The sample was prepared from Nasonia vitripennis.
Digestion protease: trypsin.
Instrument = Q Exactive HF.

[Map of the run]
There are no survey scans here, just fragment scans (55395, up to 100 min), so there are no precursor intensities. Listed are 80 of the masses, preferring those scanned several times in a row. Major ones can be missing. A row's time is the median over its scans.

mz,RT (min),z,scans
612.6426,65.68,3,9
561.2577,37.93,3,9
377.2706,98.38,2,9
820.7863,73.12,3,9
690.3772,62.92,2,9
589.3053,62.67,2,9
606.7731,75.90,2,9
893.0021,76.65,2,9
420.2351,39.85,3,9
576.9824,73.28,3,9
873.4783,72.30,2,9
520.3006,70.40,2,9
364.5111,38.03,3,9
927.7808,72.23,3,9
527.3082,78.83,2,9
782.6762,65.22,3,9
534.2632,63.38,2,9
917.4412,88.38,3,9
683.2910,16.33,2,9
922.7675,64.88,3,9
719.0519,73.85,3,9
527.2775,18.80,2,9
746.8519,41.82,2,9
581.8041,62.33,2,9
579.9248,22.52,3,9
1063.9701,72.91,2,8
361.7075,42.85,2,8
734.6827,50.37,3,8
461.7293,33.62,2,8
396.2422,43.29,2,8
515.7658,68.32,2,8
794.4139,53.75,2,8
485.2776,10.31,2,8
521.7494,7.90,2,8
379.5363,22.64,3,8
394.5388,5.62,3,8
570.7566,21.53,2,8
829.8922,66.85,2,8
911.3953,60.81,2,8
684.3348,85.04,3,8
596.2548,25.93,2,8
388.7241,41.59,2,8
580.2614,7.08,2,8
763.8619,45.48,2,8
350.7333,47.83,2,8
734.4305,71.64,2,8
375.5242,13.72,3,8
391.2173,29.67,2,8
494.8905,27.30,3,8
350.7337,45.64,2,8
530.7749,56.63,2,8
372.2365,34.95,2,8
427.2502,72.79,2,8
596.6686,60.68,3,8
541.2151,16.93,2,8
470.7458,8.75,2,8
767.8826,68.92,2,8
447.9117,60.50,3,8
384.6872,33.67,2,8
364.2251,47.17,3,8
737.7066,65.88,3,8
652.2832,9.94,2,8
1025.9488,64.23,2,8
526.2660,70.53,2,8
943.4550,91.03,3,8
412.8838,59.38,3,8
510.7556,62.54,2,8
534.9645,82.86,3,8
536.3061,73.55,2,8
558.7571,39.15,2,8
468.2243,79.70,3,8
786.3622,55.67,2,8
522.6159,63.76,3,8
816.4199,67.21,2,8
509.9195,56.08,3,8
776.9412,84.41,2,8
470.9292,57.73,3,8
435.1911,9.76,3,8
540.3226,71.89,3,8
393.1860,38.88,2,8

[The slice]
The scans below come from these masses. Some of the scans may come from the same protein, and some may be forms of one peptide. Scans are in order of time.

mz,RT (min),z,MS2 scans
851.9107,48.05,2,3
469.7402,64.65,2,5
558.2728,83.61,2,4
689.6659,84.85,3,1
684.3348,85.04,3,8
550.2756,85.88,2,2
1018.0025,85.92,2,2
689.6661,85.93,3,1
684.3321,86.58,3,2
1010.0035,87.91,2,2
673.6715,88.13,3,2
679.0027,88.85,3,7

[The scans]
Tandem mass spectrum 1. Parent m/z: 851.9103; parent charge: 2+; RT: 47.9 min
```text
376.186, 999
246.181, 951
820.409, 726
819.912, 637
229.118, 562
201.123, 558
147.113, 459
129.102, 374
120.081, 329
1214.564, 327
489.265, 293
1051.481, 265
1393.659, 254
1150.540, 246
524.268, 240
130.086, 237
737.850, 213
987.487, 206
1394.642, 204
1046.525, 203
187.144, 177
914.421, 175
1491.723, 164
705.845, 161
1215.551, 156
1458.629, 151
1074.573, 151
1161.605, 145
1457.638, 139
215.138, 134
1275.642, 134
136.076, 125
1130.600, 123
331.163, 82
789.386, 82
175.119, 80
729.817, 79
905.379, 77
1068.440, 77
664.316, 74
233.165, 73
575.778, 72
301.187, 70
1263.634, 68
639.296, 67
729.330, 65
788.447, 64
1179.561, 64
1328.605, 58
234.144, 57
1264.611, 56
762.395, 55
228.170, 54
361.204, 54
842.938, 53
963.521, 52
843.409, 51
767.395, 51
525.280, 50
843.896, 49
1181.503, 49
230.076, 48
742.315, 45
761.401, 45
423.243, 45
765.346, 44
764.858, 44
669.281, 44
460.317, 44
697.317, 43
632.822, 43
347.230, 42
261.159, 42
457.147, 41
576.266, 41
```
Ions assigned:
m/z 147.113: y1+
m/z 246.181: y2+
m/z 361.204: y3+
m/z 524.268: y4+
m/z 639.296: y5+
m/z 767.395: y6+
m/z 914.421: y7+
m/z 1051.481: y8+
m/z 1214.564: y9+
m/z 664.316: y10++
m/z 737.850: y11++
m/z 229.118: b2+
m/z 376.186: b3+
m/z 489.265: b4+
m/z 789.386: b6+
m/z 1179.561: b9+
m/z 1457.638: b11+
m/z 729.330: b11++
m/z 129.102: y1-H2O+
m/z 130.086: y1-NH3+
m/z 228.170: y2-H2O+
m/z 987.487: y8-CH4SO+
m/z 1263.634: y10-CH4SO+
m/z 1046.525: b8-H2O+
m/z 201.123: a2+
m/z 761.401: a6+
m/z 819.912: parent-CH4SO++
m/z 843.409: parent-NH3++
m/z 233.165: internal IF-CO
m/z 261.159: internal IF
m/z 120.081: imm F
m/z 136.076: imm Y
m/z 820.409: parent-CH4SO++ M+1
Plausible peptides:
- DIFIYHM[+15.9949]KDYDVK	99%
Source protein: Uncharacterized protein (A0A7M7IX93)

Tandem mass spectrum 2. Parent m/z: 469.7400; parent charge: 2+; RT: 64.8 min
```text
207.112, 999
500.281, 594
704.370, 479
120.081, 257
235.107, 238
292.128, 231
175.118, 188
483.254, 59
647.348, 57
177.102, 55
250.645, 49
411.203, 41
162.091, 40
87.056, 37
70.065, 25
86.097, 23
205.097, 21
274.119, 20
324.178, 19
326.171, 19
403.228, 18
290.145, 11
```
Ions assigned:
m/z 175.118: y1+
m/z 290.145: y2+
m/z 403.228: y3+
m/z 500.281: y4+
m/z 250.645: y4++
m/z 647.348: y5+
m/z 324.178: y5++
m/z 704.370: y6+
m/z 235.107: b2+
m/z 292.128: b3+
m/z 483.254: y4-NH3+
m/z 274.119: b3-H2O+
m/z 207.112: a2+
m/z 177.102: internal FG-CO
m/z 205.097: internal FG
m/z 326.171: internal PLD
m/z 70.065: imm P
m/z 86.097: imm L/I
m/z 120.081: imm F
Plausible peptides:
- SFGFPLDR	99%
Source protein: Uncharacterized protein (A0A7M7IX93)

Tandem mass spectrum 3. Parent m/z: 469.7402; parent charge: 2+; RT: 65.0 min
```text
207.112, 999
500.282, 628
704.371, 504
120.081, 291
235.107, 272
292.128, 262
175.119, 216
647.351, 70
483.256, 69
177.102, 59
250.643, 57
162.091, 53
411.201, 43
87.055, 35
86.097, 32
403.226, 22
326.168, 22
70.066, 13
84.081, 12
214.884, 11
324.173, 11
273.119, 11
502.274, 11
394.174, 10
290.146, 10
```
The same precursor as scan 2 and at about the same time. Shared peaks include that scan's b3+, y1+, y2+, y3+, y4+, y4++, y5+ and y6+.
Ions assigned:
m/z 175.119: y1+
m/z 290.146: y2+
m/z 403.226: y3+
m/z 500.282: y4+
m/z 250.643: y4++
m/z 647.351: y5+
m/z 704.371: y6+
m/z 235.107: b2+
m/z 292.128: b3+
m/z 273.119: y2-NH3+
m/z 483.256: y4-NH3+
m/z 207.112: a2+
m/z 326.168: internal PLD
m/z 70.066: imm P
m/z 86.097: imm L/I
m/z 120.081: imm F
Plausible peptides:
- SFGFPLDR	99%
Source protein: Uncharacterized protein (A0A7M7IX93)

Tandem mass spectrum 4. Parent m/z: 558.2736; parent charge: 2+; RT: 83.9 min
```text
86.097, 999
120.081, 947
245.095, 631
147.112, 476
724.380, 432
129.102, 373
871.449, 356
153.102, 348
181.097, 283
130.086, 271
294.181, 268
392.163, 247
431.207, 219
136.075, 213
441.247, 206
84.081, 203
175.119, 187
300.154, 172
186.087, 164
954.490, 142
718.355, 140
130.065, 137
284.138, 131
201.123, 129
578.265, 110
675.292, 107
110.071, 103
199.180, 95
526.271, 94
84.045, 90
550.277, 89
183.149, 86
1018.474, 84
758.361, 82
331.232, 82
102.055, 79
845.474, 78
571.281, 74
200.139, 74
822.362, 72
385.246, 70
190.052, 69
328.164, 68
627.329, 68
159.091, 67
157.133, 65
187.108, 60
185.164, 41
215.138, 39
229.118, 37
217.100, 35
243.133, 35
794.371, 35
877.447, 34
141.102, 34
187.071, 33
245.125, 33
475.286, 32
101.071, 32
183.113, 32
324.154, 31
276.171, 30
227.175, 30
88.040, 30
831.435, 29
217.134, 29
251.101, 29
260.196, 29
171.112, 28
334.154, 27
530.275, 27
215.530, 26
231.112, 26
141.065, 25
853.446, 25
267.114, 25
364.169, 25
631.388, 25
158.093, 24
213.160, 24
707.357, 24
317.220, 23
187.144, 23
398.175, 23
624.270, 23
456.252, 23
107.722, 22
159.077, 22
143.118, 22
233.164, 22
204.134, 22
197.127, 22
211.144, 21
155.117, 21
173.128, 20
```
Ions assigned:
m/z 147.112: y1+
m/z 294.181: y2+
m/z 441.247: y3+
m/z 627.329: y4+
m/z 724.380: y5+
m/z 871.449: y6+
m/z 1018.474: y7+
m/z 245.095: b2+
m/z 392.163: b3+
m/z 675.292: b5+
m/z 822.362: b6+
m/z 129.102: y1-H2O+
m/z 130.086: y1-NH3+
m/z 276.171: y2-H2O+
m/z 707.357: y5-NH3+
m/z 954.490: y7-CH4SO+
m/z 181.097: b2-CH4SO+
m/z 328.164: b3-CH4SO+
m/z 758.361: b6-CH4SO+
m/z 217.100: a2+
m/z 364.169: a3+
m/z 794.371: a6+
m/z 526.271: parent-CH4SO++
m/z 431.207: internal FPW
m/z 84.081: imm K-NH3
m/z 120.081: imm F
m/z 159.091: imm W
Plausible peptides:
- PM[+15.9949]FPWFFK	99%
Source protein: Uncharacterized protein (A0A7M7IX93)

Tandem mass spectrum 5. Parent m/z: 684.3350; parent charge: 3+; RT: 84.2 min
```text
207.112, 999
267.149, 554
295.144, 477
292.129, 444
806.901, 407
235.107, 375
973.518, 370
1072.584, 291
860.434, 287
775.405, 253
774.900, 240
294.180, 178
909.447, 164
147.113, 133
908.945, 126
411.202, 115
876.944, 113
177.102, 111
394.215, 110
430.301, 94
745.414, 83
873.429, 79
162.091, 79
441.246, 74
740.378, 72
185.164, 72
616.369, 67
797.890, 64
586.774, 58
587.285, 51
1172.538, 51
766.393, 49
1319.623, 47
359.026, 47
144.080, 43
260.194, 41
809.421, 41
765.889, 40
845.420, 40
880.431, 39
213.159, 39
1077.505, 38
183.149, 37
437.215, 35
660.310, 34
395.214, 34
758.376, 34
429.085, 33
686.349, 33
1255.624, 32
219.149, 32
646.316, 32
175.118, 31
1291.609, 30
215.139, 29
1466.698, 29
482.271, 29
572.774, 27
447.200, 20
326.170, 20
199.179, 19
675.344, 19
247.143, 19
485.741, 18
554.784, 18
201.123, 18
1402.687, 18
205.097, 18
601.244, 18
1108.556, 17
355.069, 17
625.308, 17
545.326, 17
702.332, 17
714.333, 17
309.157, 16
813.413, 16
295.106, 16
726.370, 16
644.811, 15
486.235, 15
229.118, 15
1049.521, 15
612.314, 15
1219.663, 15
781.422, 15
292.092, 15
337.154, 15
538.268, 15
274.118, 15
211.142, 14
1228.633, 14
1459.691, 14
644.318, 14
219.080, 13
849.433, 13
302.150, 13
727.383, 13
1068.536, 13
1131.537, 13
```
Compared with scan 4, the neutral mass is about 935.45 Da heavier. The peaks in common include that scan's y1+, y2+ and y3+.
Ions assigned:
m/z 147.113: y1+
m/z 294.180: y2+
m/z 441.246: y3+
m/z 740.378: y5+
m/z 1131.537: y8+
m/z 644.318: y9++
m/z 758.376: y11++
m/z 806.901: y12++
m/z 880.431: y13++
m/z 908.945: y14++
m/z 235.107: b2+
m/z 292.129: b3+
m/z 625.308: y4-H2O+
m/z 774.900: y12-CH4SO++
m/z 797.890: y12-H2O++
m/z 876.944: y14-CH4SO++
m/z 274.118: b3-H2O+
m/z 207.112: a2+
m/z 302.150: internal GFP
m/z 326.170: internal PLD
m/z 447.200: internal FPW[+15.9949]
m/z 482.271: internal PLDR
m/z 775.405: y12-CH4SO++ M+1
m/z 909.447: y14++ M+1
Plausible peptides:
- SFGFPLDRPM[+15.9949]FPW[+15.9949]FFK	70%
Source protein: Uncharacterized protein (A0A7M7IX93), if the peptide is right

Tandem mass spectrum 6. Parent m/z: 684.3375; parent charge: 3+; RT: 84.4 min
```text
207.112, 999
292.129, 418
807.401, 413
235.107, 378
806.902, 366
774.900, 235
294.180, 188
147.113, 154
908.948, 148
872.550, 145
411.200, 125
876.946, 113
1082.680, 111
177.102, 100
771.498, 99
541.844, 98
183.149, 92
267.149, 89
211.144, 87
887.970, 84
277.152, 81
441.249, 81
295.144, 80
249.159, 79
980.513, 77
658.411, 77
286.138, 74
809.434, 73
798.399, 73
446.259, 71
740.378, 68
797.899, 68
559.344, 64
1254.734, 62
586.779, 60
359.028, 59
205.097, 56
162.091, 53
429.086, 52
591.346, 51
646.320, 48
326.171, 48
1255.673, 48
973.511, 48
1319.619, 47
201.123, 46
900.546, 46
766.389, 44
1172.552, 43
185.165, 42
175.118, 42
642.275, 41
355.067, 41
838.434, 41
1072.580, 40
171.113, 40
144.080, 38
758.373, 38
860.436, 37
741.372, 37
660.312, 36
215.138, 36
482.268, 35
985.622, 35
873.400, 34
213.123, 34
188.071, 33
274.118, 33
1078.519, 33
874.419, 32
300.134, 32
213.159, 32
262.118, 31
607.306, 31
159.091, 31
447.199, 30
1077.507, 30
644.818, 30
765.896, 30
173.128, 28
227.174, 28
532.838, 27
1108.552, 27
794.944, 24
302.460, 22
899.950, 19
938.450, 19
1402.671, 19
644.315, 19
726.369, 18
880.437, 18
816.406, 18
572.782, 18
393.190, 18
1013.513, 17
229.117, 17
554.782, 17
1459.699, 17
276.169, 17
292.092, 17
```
Relative to scan 4, this peptide measures about 935.46 Da heavier. The peaks in common include that scan's y1+, y2+ and y3+.
Ions assigned:
m/z 147.113: y1+
m/z 294.180: y2+
m/z 441.249: y3+
m/z 740.378: y5+
m/z 644.315: y9++
m/z 1402.671: y10+
m/z 758.373: y11++
m/z 806.902: y12++
m/z 880.437: y13++
m/z 908.948: y14++
m/z 235.107: b2+
m/z 292.129: b3+
m/z 276.169: y2-H2O+
m/z 277.152: y2-NH3+
m/z 774.900: y12-CH4SO++
m/z 797.899: y12-H2O++
m/z 876.946: y14-CH4SO++
m/z 899.950: y14-H2O++
m/z 274.118: b3-H2O+
m/z 207.112: a2+
m/z 177.102: internal FG-CO
m/z 183.149: internal PL-CO
m/z 201.123: internal LD-CO
m/z 205.097: internal FG
m/z 211.144: internal PL
m/z 229.117: internal LD
m/z 267.149: internal FF-CO
m/z 295.144: internal FF
m/z 300.134: internal PW[+15.9949]
m/z 326.171: internal PLD
m/z 447.199: internal FPW[+15.9949]
m/z 482.268: internal PLDR
m/z 159.091: imm W
m/z 798.399: y12-H2O++ M+1
m/z 807.401: y12++ M+1
Plausible peptides:
- SFGFPLDRPM[+15.9949]FPW[+15.9949]FFK	70%
Source protein: Uncharacterized protein (A0A7M7IX93), if the peptide is right

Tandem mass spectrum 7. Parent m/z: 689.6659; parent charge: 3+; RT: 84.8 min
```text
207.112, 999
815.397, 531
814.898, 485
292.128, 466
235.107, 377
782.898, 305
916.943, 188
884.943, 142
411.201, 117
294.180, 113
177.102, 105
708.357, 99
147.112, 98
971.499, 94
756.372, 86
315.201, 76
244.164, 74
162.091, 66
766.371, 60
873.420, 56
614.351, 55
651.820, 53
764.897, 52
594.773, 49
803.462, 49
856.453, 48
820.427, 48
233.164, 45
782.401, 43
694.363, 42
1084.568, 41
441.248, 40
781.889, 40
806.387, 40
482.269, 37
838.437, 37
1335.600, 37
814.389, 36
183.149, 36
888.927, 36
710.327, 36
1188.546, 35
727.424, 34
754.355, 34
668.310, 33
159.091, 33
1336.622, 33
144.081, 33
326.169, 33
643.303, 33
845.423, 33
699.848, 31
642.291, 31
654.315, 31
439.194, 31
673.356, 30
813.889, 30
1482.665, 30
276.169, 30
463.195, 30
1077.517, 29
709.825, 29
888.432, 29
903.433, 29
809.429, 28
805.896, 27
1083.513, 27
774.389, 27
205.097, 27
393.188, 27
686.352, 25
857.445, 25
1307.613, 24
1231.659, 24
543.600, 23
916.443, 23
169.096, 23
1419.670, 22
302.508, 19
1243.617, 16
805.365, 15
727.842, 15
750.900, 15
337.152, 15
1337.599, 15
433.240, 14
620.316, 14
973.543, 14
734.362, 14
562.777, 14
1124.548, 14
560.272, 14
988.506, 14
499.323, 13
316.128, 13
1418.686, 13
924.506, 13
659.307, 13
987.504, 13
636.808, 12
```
Compared with scan 4, this peptide measures about 951.44 Da heavier. Shared peaks include that scan's y1+, y2+ and y3+.
Ions assigned:
m/z 147.112: y1+
m/z 294.180: y2+
m/z 441.248: y3+
m/z 756.372: y5+
m/z 903.433: y6+
m/z 709.825: y10++
m/z 766.371: y11++
m/z 814.898: y12++
m/z 888.432: y13++
m/z 916.943: y14++
m/z 235.107: b2+
m/z 292.128: b3+
m/z 439.194: b4+
m/z 276.169: y2-H2O+
m/z 642.291: y4-NH3+
m/z 782.898: y12-CH4SO++
m/z 805.896: y12-H2O++
m/z 806.387: y12-NH3++
m/z 884.943: y14-CH4SO++
m/z 805.365: b13-NH3++
m/z 207.112: a2+
m/z 411.201: a4+
m/z 177.102: internal FG-CO
m/z 205.097: internal FG
m/z 316.128: internal PW[+31.9898]
m/z 326.169: internal PLD
m/z 463.195: internal FPW[+31.9898]
m/z 482.269: internal PLDR
m/z 159.091: imm W
m/z 710.327: y10++ M+1
m/z 815.397: y12++ M+1
m/z 888.927: y13++ M+1
Plausible peptides:
- SFGFPLDRPM[+15.9949]FPW[+31.9898]FFK	90%
Source protein: Uncharacterized protein (A0A7M7IX93)

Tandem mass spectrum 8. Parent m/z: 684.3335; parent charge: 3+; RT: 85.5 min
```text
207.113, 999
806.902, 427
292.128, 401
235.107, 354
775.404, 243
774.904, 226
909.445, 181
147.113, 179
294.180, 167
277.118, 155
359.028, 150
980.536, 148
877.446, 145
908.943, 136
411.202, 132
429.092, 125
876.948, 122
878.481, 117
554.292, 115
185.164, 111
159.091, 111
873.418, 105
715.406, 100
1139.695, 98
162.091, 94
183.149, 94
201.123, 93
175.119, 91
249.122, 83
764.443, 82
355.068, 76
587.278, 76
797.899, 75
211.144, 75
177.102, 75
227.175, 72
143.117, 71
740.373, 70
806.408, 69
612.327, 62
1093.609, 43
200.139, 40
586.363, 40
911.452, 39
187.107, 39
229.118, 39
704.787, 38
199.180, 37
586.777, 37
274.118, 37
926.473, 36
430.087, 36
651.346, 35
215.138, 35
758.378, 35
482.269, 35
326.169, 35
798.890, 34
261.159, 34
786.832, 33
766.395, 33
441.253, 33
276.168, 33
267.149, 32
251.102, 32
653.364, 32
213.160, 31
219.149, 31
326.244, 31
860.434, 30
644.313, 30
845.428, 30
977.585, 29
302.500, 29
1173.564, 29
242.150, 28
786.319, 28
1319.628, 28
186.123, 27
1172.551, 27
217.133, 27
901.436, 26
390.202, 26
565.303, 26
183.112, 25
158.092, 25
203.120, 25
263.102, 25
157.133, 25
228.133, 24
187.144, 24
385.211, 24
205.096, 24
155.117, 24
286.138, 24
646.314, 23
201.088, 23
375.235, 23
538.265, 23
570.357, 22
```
Compared with scan 7, the neutral mass is about 16.00 Da lighter. Recurring here: that scan's b2+, b3+, y1+, y2+ and y3+. Shifted by that mass, divided by the ion's charge: scan 7's y5+ to 740.373, y11++ to 758.378, y12++ to 806.902, y14++ to 908.943.
Ions assigned:
m/z 147.113: y1+
m/z 294.180: y2+
m/z 441.253: y3+
m/z 740.373: y5+
m/z 644.313: y9++
m/z 758.378: y11++
m/z 806.902: y12++
m/z 908.943: y14++
m/z 235.107: b2+
m/z 292.128: b3+
m/z 276.168: y2-H2O+
m/z 774.904: y12-CH4SO++
m/z 797.899: y12-H2O++
m/z 876.948: y14-CH4SO++
m/z 274.118: b3-H2O+
m/z 207.113: a2+
m/z 326.169: internal PLD
m/z 482.269: internal PLDR
m/z 159.091: imm W
m/z 775.404: y12-CH4SO++ M+1
m/z 877.446: y14-CH4SO++ M+1
m/z 909.445: y14++ M+1
Plausible peptides:
- SFGFPLDRPM[+15.9949]FPW[+15.9949]FFK	70%
Source protein: Uncharacterized protein (A0A7M7IX93), if the peptide is right

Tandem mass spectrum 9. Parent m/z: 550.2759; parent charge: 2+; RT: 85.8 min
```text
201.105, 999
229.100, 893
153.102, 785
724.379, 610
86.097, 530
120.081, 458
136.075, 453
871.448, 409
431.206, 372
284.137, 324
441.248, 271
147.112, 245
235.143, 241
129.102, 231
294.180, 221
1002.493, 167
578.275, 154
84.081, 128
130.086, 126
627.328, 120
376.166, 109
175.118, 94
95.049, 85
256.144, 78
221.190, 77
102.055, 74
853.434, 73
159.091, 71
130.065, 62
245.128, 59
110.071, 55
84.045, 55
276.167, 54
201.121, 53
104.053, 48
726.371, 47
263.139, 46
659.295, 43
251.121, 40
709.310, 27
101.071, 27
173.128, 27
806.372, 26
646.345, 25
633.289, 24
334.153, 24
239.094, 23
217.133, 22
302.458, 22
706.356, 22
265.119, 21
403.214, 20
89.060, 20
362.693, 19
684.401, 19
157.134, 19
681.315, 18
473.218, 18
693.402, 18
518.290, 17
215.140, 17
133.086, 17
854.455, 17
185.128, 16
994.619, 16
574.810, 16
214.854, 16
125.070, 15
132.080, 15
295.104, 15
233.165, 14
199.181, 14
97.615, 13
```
Against scan 4, this peptide measures about 16.00 Da lighter. The peaks in common include scan 4's y1+, y2+, y3+, y4+, y5+ and y6+. Shifted by that mass: scan 4's b2+ to 229.100, b3+ to 376.166, b5+ to 659.295, b6+ to 806.372, y7+ to 1002.493.
Ions assigned:
m/z 147.112: y1+
m/z 294.180: y2+
m/z 441.248: y3+
m/z 627.328: y4+
m/z 724.379: y5+
m/z 362.693: y5++
m/z 871.448: y6+
m/z 1002.493: y7+
m/z 229.100: b2+
m/z 376.166: b3+
m/z 473.218: b4+
m/z 659.295: b5+
m/z 806.372: b6+
m/z 129.102: y1-H2O+
m/z 130.086: y1-NH3+
m/z 276.167: y2-H2O+
m/z 201.105: a2+
m/z 217.133: internal FP-CO
m/z 245.128: internal FP
m/z 256.144: internal PW-CO
m/z 284.137: internal PW
m/z 334.153: internal WF
m/z 431.206: internal FPW
m/z 578.275: internal FPWF
m/z 84.081: imm K-NH3
m/z 104.053: imm M
m/z 120.081: imm F
m/z 159.091: imm W
Plausible peptides:
- PMFPWFFK	99%
Source protein: Uncharacterized protein (A0A7M7IX93)

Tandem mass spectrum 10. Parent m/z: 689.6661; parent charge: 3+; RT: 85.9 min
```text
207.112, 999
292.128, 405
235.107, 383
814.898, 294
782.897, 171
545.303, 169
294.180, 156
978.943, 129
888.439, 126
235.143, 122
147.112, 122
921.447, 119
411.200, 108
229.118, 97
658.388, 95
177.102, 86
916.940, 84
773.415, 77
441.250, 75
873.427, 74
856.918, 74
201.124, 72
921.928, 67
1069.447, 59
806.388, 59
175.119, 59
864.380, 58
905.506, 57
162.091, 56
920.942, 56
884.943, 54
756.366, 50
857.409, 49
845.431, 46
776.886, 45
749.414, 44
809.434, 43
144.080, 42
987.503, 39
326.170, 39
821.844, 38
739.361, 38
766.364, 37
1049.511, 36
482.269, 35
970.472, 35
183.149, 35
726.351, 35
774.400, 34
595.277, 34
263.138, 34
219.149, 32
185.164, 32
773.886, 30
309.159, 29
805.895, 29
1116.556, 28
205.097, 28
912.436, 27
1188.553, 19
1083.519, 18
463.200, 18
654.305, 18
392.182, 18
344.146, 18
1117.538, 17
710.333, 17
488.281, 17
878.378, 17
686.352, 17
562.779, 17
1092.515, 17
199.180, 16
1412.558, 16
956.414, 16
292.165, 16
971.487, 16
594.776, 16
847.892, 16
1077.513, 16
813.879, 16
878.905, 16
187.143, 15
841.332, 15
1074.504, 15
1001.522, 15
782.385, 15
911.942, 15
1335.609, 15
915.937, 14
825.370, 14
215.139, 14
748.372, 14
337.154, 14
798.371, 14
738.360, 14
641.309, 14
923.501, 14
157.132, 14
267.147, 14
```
The same precursor as scan 7. Shared peaks include that scan's y1+, y2+, y3+, y5+, y11++, y12++, y13++ and y14++.
Ions assigned:
m/z 147.112: y1+
m/z 294.180: y2+
m/z 441.250: y3+
m/z 756.366: y5+
m/z 766.364: y11++
m/z 814.898: y12++
m/z 888.439: y13++
m/z 916.940: y14++
m/z 235.107: b2+
m/z 292.128: b3+
m/z 813.879: b13++
m/z 641.309: y4-H2O+
m/z 1083.519: y8-CH4SO+
m/z 782.897: y12-CH4SO++
m/z 805.895: y12-H2O++
m/z 806.388: y12-NH3++
m/z 884.943: y14-CH4SO++
m/z 207.112: a2+
m/z 177.102: internal FG-CO
m/z 201.124: internal LD-CO
m/z 205.097: internal FG
m/z 229.118: internal LD
m/z 326.170: internal PLD
m/z 482.269: internal PLDR
Plausible peptides:
- SFGFPLDRPM[+15.9949]FPW[+31.9898]FFK	90%
Source protein: Uncharacterized protein (A0A7M7IX93)

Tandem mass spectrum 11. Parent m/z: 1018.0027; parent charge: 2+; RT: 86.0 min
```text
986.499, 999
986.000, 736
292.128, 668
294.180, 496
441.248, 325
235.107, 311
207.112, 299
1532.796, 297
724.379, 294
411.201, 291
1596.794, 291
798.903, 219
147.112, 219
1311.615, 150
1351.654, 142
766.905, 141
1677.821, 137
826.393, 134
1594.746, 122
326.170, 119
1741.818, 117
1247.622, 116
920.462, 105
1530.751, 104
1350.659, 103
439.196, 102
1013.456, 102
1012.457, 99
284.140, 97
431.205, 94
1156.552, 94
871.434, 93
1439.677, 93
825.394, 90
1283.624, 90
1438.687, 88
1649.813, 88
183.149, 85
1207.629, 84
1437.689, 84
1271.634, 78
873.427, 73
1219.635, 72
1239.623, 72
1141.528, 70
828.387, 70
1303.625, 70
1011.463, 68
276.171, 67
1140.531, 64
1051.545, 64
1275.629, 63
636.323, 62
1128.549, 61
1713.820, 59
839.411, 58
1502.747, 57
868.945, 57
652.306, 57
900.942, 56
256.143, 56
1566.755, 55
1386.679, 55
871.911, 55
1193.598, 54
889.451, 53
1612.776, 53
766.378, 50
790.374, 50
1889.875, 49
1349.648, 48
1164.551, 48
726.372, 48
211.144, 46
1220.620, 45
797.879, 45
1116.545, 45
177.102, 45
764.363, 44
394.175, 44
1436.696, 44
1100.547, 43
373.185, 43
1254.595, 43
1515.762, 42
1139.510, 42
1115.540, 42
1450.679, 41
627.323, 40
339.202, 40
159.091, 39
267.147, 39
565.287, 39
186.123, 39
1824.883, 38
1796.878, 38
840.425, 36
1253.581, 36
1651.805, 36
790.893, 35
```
Relative to scan 7, the neutral mass is about 31.99 Da lighter. Recurring here: that scan's b2+, b3+, b4+, y1+, y2+ and y3+. Moved by the same mass, divided by the ion's charge: that scan's y5+ to 724.379, y12++ to 798.903, y14++ to 900.942.
Ions assigned:
m/z 147.112: y1+
m/z 294.180: y2+
m/z 441.248: y3+
m/z 627.323: y4+
m/z 724.379: y5+
m/z 1115.540: y8+
m/z 1271.634: y9+
m/z 636.323: y9++
m/z 1386.679: y10+
m/z 1596.794: y12+
m/z 798.903: y12++
m/z 900.942: y14++
m/z 235.107: b2+
m/z 292.128: b3+
m/z 439.196: b4+
m/z 764.363: b7+
m/z 920.462: b8+
m/z 1164.551: b10+
m/z 1311.615: b11+
m/z 1594.746: b13+
m/z 797.879: b13++
m/z 1741.818: b14+
m/z 276.171: y2-H2O+
m/z 1207.629: y9-CH4SO+
m/z 1254.595: y9-NH3+
m/z 1532.796: y12-CH4SO+
m/z 766.905: y12-CH4SO++
m/z 868.945: y14-CH4SO++
m/z 1100.547: b10-CH4SO+
m/z 1247.622: b11-CH4SO+
m/z 1530.751: b13-CH4SO+
m/z 1677.821: b14-CH4SO+
m/z 1824.883: b15-CH4SO+
m/z 207.112: a2+
m/z 411.201: a4+
m/z 1283.624: a11+
m/z 1566.755: a13+
m/z 1713.820: a14+
m/z 986.000: parent-CH4SO++
m/z 326.170: internal PLD
m/z 431.205: internal FPW
m/z 159.091: imm W
m/z 986.499: parent-CH4SO++ M+1
m/z 1116.545: y8+ M+1
Plausible peptides:
- SFGFPLDRPM[+15.9949]FPWFFK	99%
Source protein: Uncharacterized protein (A0A7M7IX93)

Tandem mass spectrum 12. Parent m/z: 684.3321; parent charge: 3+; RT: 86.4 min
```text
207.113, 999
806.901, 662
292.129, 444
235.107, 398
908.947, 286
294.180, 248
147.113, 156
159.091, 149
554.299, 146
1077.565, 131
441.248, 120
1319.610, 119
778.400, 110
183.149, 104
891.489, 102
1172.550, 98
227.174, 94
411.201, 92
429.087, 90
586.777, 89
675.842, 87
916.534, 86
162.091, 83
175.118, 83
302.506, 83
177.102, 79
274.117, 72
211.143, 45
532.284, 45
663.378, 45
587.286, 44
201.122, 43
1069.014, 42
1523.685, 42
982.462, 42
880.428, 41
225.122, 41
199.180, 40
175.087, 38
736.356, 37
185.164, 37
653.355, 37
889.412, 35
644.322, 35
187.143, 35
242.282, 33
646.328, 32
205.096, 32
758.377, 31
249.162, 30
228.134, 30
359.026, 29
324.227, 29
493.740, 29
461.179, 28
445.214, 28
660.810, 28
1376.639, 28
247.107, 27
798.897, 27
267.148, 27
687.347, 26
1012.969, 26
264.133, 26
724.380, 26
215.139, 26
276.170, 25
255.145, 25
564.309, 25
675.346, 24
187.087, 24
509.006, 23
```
Compared with scan 7, this peptide measures about 16.00 Da lighter. Shared peaks include scan 7's b2+, b3+, y1+, y2+ and y3+. Shifted by that mass, divided by the ion's charge: that scan's y11++ to 758.377, y12++ to 806.901, y13++ to 880.428, y14++ to 908.947.
Ions assigned:
m/z 147.113: y1+
m/z 294.180: y2+
m/z 441.248: y3+
m/z 724.380: y5+
m/z 644.322: y9++
m/z 758.377: y11++
m/z 806.901: y12++
m/z 880.428: y13++
m/z 908.947: y14++
m/z 235.107: b2+
m/z 292.129: b3+
m/z 276.170: y2-H2O+
m/z 274.117: b3-H2O+
m/z 207.113: a2+
m/z 264.133: a3+
m/z 177.102: internal FG-CO
m/z 183.149: internal PL-CO
m/z 205.096: internal FG
m/z 211.143: internal PL
m/z 159.091: imm W
Plausible peptides:
- SFGFPLDRPM[+31.9898]FPWFFK	80%
Source protein: Uncharacterized protein (A0A7M7IX93), if the peptide is right

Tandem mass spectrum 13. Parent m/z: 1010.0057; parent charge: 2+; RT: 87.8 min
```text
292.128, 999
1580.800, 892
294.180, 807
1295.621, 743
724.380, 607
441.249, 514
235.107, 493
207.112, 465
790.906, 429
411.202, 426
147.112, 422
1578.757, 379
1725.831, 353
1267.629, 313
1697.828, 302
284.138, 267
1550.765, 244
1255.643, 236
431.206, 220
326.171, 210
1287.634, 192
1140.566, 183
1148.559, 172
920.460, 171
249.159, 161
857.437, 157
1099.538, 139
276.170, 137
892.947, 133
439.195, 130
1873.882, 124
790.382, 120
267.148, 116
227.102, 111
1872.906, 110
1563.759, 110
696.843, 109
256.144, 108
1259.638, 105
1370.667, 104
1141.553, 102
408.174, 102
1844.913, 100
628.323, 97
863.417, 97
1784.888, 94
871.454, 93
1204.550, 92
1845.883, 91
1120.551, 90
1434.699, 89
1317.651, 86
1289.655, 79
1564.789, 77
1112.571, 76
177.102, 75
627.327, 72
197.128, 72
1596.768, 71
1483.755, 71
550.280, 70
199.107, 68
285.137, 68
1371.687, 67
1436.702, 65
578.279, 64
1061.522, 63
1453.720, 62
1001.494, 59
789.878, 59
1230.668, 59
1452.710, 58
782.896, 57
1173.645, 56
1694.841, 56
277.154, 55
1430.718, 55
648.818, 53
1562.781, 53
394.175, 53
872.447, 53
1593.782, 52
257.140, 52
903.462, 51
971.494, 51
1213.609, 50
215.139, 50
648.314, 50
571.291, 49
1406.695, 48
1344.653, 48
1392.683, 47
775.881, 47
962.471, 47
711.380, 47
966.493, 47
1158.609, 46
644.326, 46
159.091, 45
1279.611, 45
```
Against scan 11, the neutral mass is about 15.99 Da lighter. Recurring here: scan 11's b3+, b4+, b8+, y1+, y2+, y3+, y4+ and y5+. Shifted by that mass, divided by the ion's charge: that scan's b10+ to 1148.559, b11+ to 1295.621, b13+ to 1578.757, b13++ to 789.878, b14+ to 1725.831.
Ions assigned:
m/z 147.112: y1+
m/z 294.180: y2+
m/z 441.249: y3+
m/z 627.327: y4+
m/z 724.380: y5+
m/z 871.454: y6+
m/z 1099.538: y8+
m/z 550.280: y8++
m/z 1255.643: y9+
m/z 628.323: y9++
m/z 1370.667: y10+
m/z 1483.755: y11+
m/z 1580.800: y12+
m/z 790.906: y12++
m/z 1784.888: y14+
m/z 892.947: y14++
m/z 966.493: y15++
m/z 235.107: b2+
m/z 292.128: b3+
m/z 439.195: b4+
m/z 920.460: b8+
m/z 1148.559: b10+
m/z 1295.621: b11+
m/z 648.314: b11++
m/z 1392.683: b12+
m/z 696.843: b12++
m/z 1578.757: b13+
m/z 789.878: b13++
m/z 1725.831: b14+
m/z 863.417: b14++
m/z 1872.906: b15+
m/z 276.170: y2-H2O+
m/z 277.154: y2-NH3+
m/z 1562.781: y12-H2O+
m/z 1563.759: y12-NH3+
m/z 207.112: a2+
m/z 411.202: a4+
m/z 1120.551: a10+
m/z 1267.629: a11+
m/z 1550.765: a13+
m/z 1697.828: a14+
m/z 1001.494: parent-NH3++
m/z 256.144: internal PW-CO
m/z 284.138: internal PW
m/z 326.171: internal PLD
m/z 431.206: internal FPW
m/z 578.279: internal FPWF
m/z 159.091: imm W
m/z 648.818: b11++ M+1
Plausible peptides:
- SFGFPLDRPMFPWFFK	99%
Source protein: Uncharacterized protein (A0A7M7IX93)

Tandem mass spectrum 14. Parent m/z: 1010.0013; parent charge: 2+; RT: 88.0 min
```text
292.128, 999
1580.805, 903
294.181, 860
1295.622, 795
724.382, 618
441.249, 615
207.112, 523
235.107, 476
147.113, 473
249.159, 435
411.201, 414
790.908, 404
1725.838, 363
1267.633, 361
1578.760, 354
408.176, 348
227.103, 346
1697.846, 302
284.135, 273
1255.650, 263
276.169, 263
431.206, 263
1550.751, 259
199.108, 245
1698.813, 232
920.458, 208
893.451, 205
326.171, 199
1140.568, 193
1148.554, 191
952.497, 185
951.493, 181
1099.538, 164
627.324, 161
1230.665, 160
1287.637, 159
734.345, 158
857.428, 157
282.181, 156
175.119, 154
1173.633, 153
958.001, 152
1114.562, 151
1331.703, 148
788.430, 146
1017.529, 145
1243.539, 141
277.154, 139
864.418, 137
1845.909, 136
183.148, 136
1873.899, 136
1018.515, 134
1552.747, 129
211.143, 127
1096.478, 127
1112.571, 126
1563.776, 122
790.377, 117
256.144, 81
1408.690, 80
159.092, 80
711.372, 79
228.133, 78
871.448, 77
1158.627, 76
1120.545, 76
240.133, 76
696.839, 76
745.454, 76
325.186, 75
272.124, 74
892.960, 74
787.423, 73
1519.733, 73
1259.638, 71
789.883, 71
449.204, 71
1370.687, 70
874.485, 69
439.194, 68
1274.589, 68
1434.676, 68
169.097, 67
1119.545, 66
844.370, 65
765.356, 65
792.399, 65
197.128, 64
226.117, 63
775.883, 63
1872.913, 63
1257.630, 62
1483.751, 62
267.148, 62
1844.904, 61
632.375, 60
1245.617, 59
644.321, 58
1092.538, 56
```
The same precursor as scan 13 and at about the same time. Recurring here: scan 13's y6+, y8+, y9+, y10+, y11+, y12+, y12++ and y14++.
Ions assigned:
m/z 147.113: y1+
m/z 294.181: y2+
m/z 441.249: y3+
m/z 627.324: y4+
m/z 724.382: y5+
m/z 871.448: y6+
m/z 1099.538: y8+
m/z 1255.650: y9+
m/z 1370.687: y10+
m/z 1483.751: y11+
m/z 1580.805: y12+
m/z 790.908: y12++
m/z 892.960: y14++
m/z 235.107: b2+
m/z 292.128: b3+
m/z 439.194: b4+
m/z 920.458: b8+
m/z 1017.529: b9+
m/z 1148.554: b10+
m/z 1295.622: b11+
m/z 696.839: b12++
m/z 1578.760: b13+
m/z 789.883: b13++
m/z 1725.838: b14+
m/z 1872.913: b15+
m/z 276.169: y2-H2O+
m/z 277.154: y2-NH3+
m/z 1563.776: y12-NH3+
m/z 207.112: a2+
m/z 411.201: a4+
m/z 1267.633: a11+
m/z 1550.751: a13+
m/z 1844.904: a15+
m/z 183.148: internal PL-CO
m/z 211.143: internal PL
m/z 326.171: internal PLD
m/z 431.206: internal FPW
m/z 159.092: imm W
m/z 790.377: b13++ M+1
Plausible peptides:
- SFGFPLDRPMFPWFFK	99%
Source protein: Uncharacterized protein (A0A7M7IX93)

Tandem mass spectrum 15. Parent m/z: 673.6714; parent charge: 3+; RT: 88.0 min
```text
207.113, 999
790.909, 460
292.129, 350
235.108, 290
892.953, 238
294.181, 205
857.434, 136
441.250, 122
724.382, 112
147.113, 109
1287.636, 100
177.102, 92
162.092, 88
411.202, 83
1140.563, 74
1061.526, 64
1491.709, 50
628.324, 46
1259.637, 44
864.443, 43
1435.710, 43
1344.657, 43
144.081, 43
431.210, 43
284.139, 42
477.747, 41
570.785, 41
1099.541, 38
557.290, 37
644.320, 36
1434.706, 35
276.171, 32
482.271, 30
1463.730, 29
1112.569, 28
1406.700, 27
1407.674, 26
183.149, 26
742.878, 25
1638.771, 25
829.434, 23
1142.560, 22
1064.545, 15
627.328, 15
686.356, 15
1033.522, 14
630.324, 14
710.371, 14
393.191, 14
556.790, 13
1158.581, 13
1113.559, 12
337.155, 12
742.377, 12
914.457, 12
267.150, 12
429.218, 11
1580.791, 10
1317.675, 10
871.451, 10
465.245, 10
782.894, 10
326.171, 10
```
Same neutral mass as scan 14, in a different charge state and at about the same time. Shared peaks include that scan's y2+, y3+, y4+, y5+, y6+, y8+, y12++ and y14++.
Ions assigned:
m/z 147.113: y1+
m/z 294.181: y2+
m/z 441.250: y3+
m/z 627.328: y4+
m/z 724.382: y5+
m/z 871.451: y6+
m/z 1099.541: y8+
m/z 628.324: y9++
m/z 742.377: y11++
m/z 790.909: y12++
m/z 864.443: y13++
m/z 892.953: y14++
m/z 235.108: b2+
m/z 292.129: b3+
m/z 276.171: y2-H2O+
m/z 207.113: a2+
m/z 284.139: internal PW
m/z 326.171: internal PLD
m/z 431.210: internal FPW
m/z 482.271: internal PLDR
Plausible peptides:
- SFGFPLDRPMFPWFFK	99%
Source protein: Uncharacterized protein (A0A7M7IX93)

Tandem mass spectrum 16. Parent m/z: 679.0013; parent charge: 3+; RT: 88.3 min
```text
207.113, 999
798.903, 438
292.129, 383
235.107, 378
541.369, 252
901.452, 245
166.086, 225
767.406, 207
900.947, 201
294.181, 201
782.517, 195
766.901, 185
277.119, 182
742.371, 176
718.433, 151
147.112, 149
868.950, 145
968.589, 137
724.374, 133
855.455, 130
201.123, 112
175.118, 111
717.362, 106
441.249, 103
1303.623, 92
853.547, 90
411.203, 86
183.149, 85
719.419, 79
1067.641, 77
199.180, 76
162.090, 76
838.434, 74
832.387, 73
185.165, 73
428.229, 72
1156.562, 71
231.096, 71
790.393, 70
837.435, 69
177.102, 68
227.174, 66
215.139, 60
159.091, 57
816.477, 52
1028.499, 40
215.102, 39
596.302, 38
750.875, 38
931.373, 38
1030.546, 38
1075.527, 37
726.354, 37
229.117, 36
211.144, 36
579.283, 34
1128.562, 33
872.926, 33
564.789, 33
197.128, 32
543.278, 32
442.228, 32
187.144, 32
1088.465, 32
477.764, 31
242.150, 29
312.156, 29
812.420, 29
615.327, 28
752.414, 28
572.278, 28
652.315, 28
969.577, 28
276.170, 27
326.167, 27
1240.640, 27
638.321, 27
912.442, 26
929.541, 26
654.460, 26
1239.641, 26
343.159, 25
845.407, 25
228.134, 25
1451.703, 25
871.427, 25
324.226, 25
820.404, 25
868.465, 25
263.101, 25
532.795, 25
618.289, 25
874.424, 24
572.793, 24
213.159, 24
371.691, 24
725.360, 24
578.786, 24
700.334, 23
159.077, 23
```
The same neutral mass as scan 11, in a different charge state, but 2 min later. The peaks in common include scan 11's b2+, b3+, y1+, y2+, y3+, y5+, y12++ and y14++.
Ions assigned:
m/z 147.112: y1+
m/z 294.181: y2+
m/z 441.249: y3+
m/z 724.374: y5+
m/z 798.903: y12++
m/z 900.947: y14++
m/z 235.107: b2+
m/z 292.129: b3+
m/z 276.170: y2-H2O+
m/z 766.901: y12-CH4SO++
m/z 790.393: y12-NH3++
m/z 868.950: y14-CH4SO++
m/z 207.113: a2+
m/z 326.167: internal PLD
m/z 726.354: internal PLDRPM[+15.9949]
m/z 159.091: imm W
m/z 767.406: y12-CH4SO++ M+1
m/z 901.452: y14++ M+1
Plausible peptides:
- SFGFPLDRPM[+15.9949]FPWFFK	90%
Source protein: Uncharacterized protein (A0A7M7IX93)

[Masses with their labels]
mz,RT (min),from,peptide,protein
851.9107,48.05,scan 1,DIFIYHM[+15.9949]KDYDVK,Uncharacterized protein (A0A7M7IX93)
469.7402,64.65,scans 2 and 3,SFGFPLDR,Uncharacterized protein (A0A7M7IX93)
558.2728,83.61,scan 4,PM[+15.9949]FPWFFK,Uncharacterized protein (A0A7M7IX93)
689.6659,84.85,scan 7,SFGFPLDRPM[+15.9949]FPW[+31.9898]FFK,Uncharacterized protein (A0A7M7IX93)
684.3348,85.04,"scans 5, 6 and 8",SFGFPLDRPM[+15.9949]FPW[+15.9949]FFK (uncertain),"Uncharacterized protein (A0A7M7IX93), if the peptide is right"
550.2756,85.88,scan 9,PMFPWFFK,Uncharacterized protein (A0A7M7IX93)
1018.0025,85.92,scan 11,SFGFPLDRPM[+15.9949]FPWFFK,Uncharacterized protein (A0A7M7IX93)
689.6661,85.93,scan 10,SFGFPLDRPM[+15.9949]FPW[+31.9898]FFK,Uncharacterized protein (A0A7M7IX93)
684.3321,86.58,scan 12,SFGFPLDRPM[+31.9898]FPWFFK (uncertain),"Uncharacterized protein (A0A7M7IX93), if the peptide is right"
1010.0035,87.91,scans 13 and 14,SFGFPLDRPMFPWFFK,Uncharacterized protein (A0A7M7IX93)
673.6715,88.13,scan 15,SFGFPLDRPMFPWFFK,Uncharacterized protein (A0A7M7IX93)
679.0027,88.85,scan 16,SFGFPLDRPM[+15.9949]FPWFFK,Uncharacterized protein (A0A7M7IX93)

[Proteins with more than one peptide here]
- Scans 1, 2, 3, 4, 7, 9, 10, 11, 13, 14, 15 and 16: 4 peptides of Uncharacterized protein (A0A7M7IX93). These scans cover residues 658-673 and 681-693 of its 698 residues. Scans 5, 6, 8 and 12 may belong here too.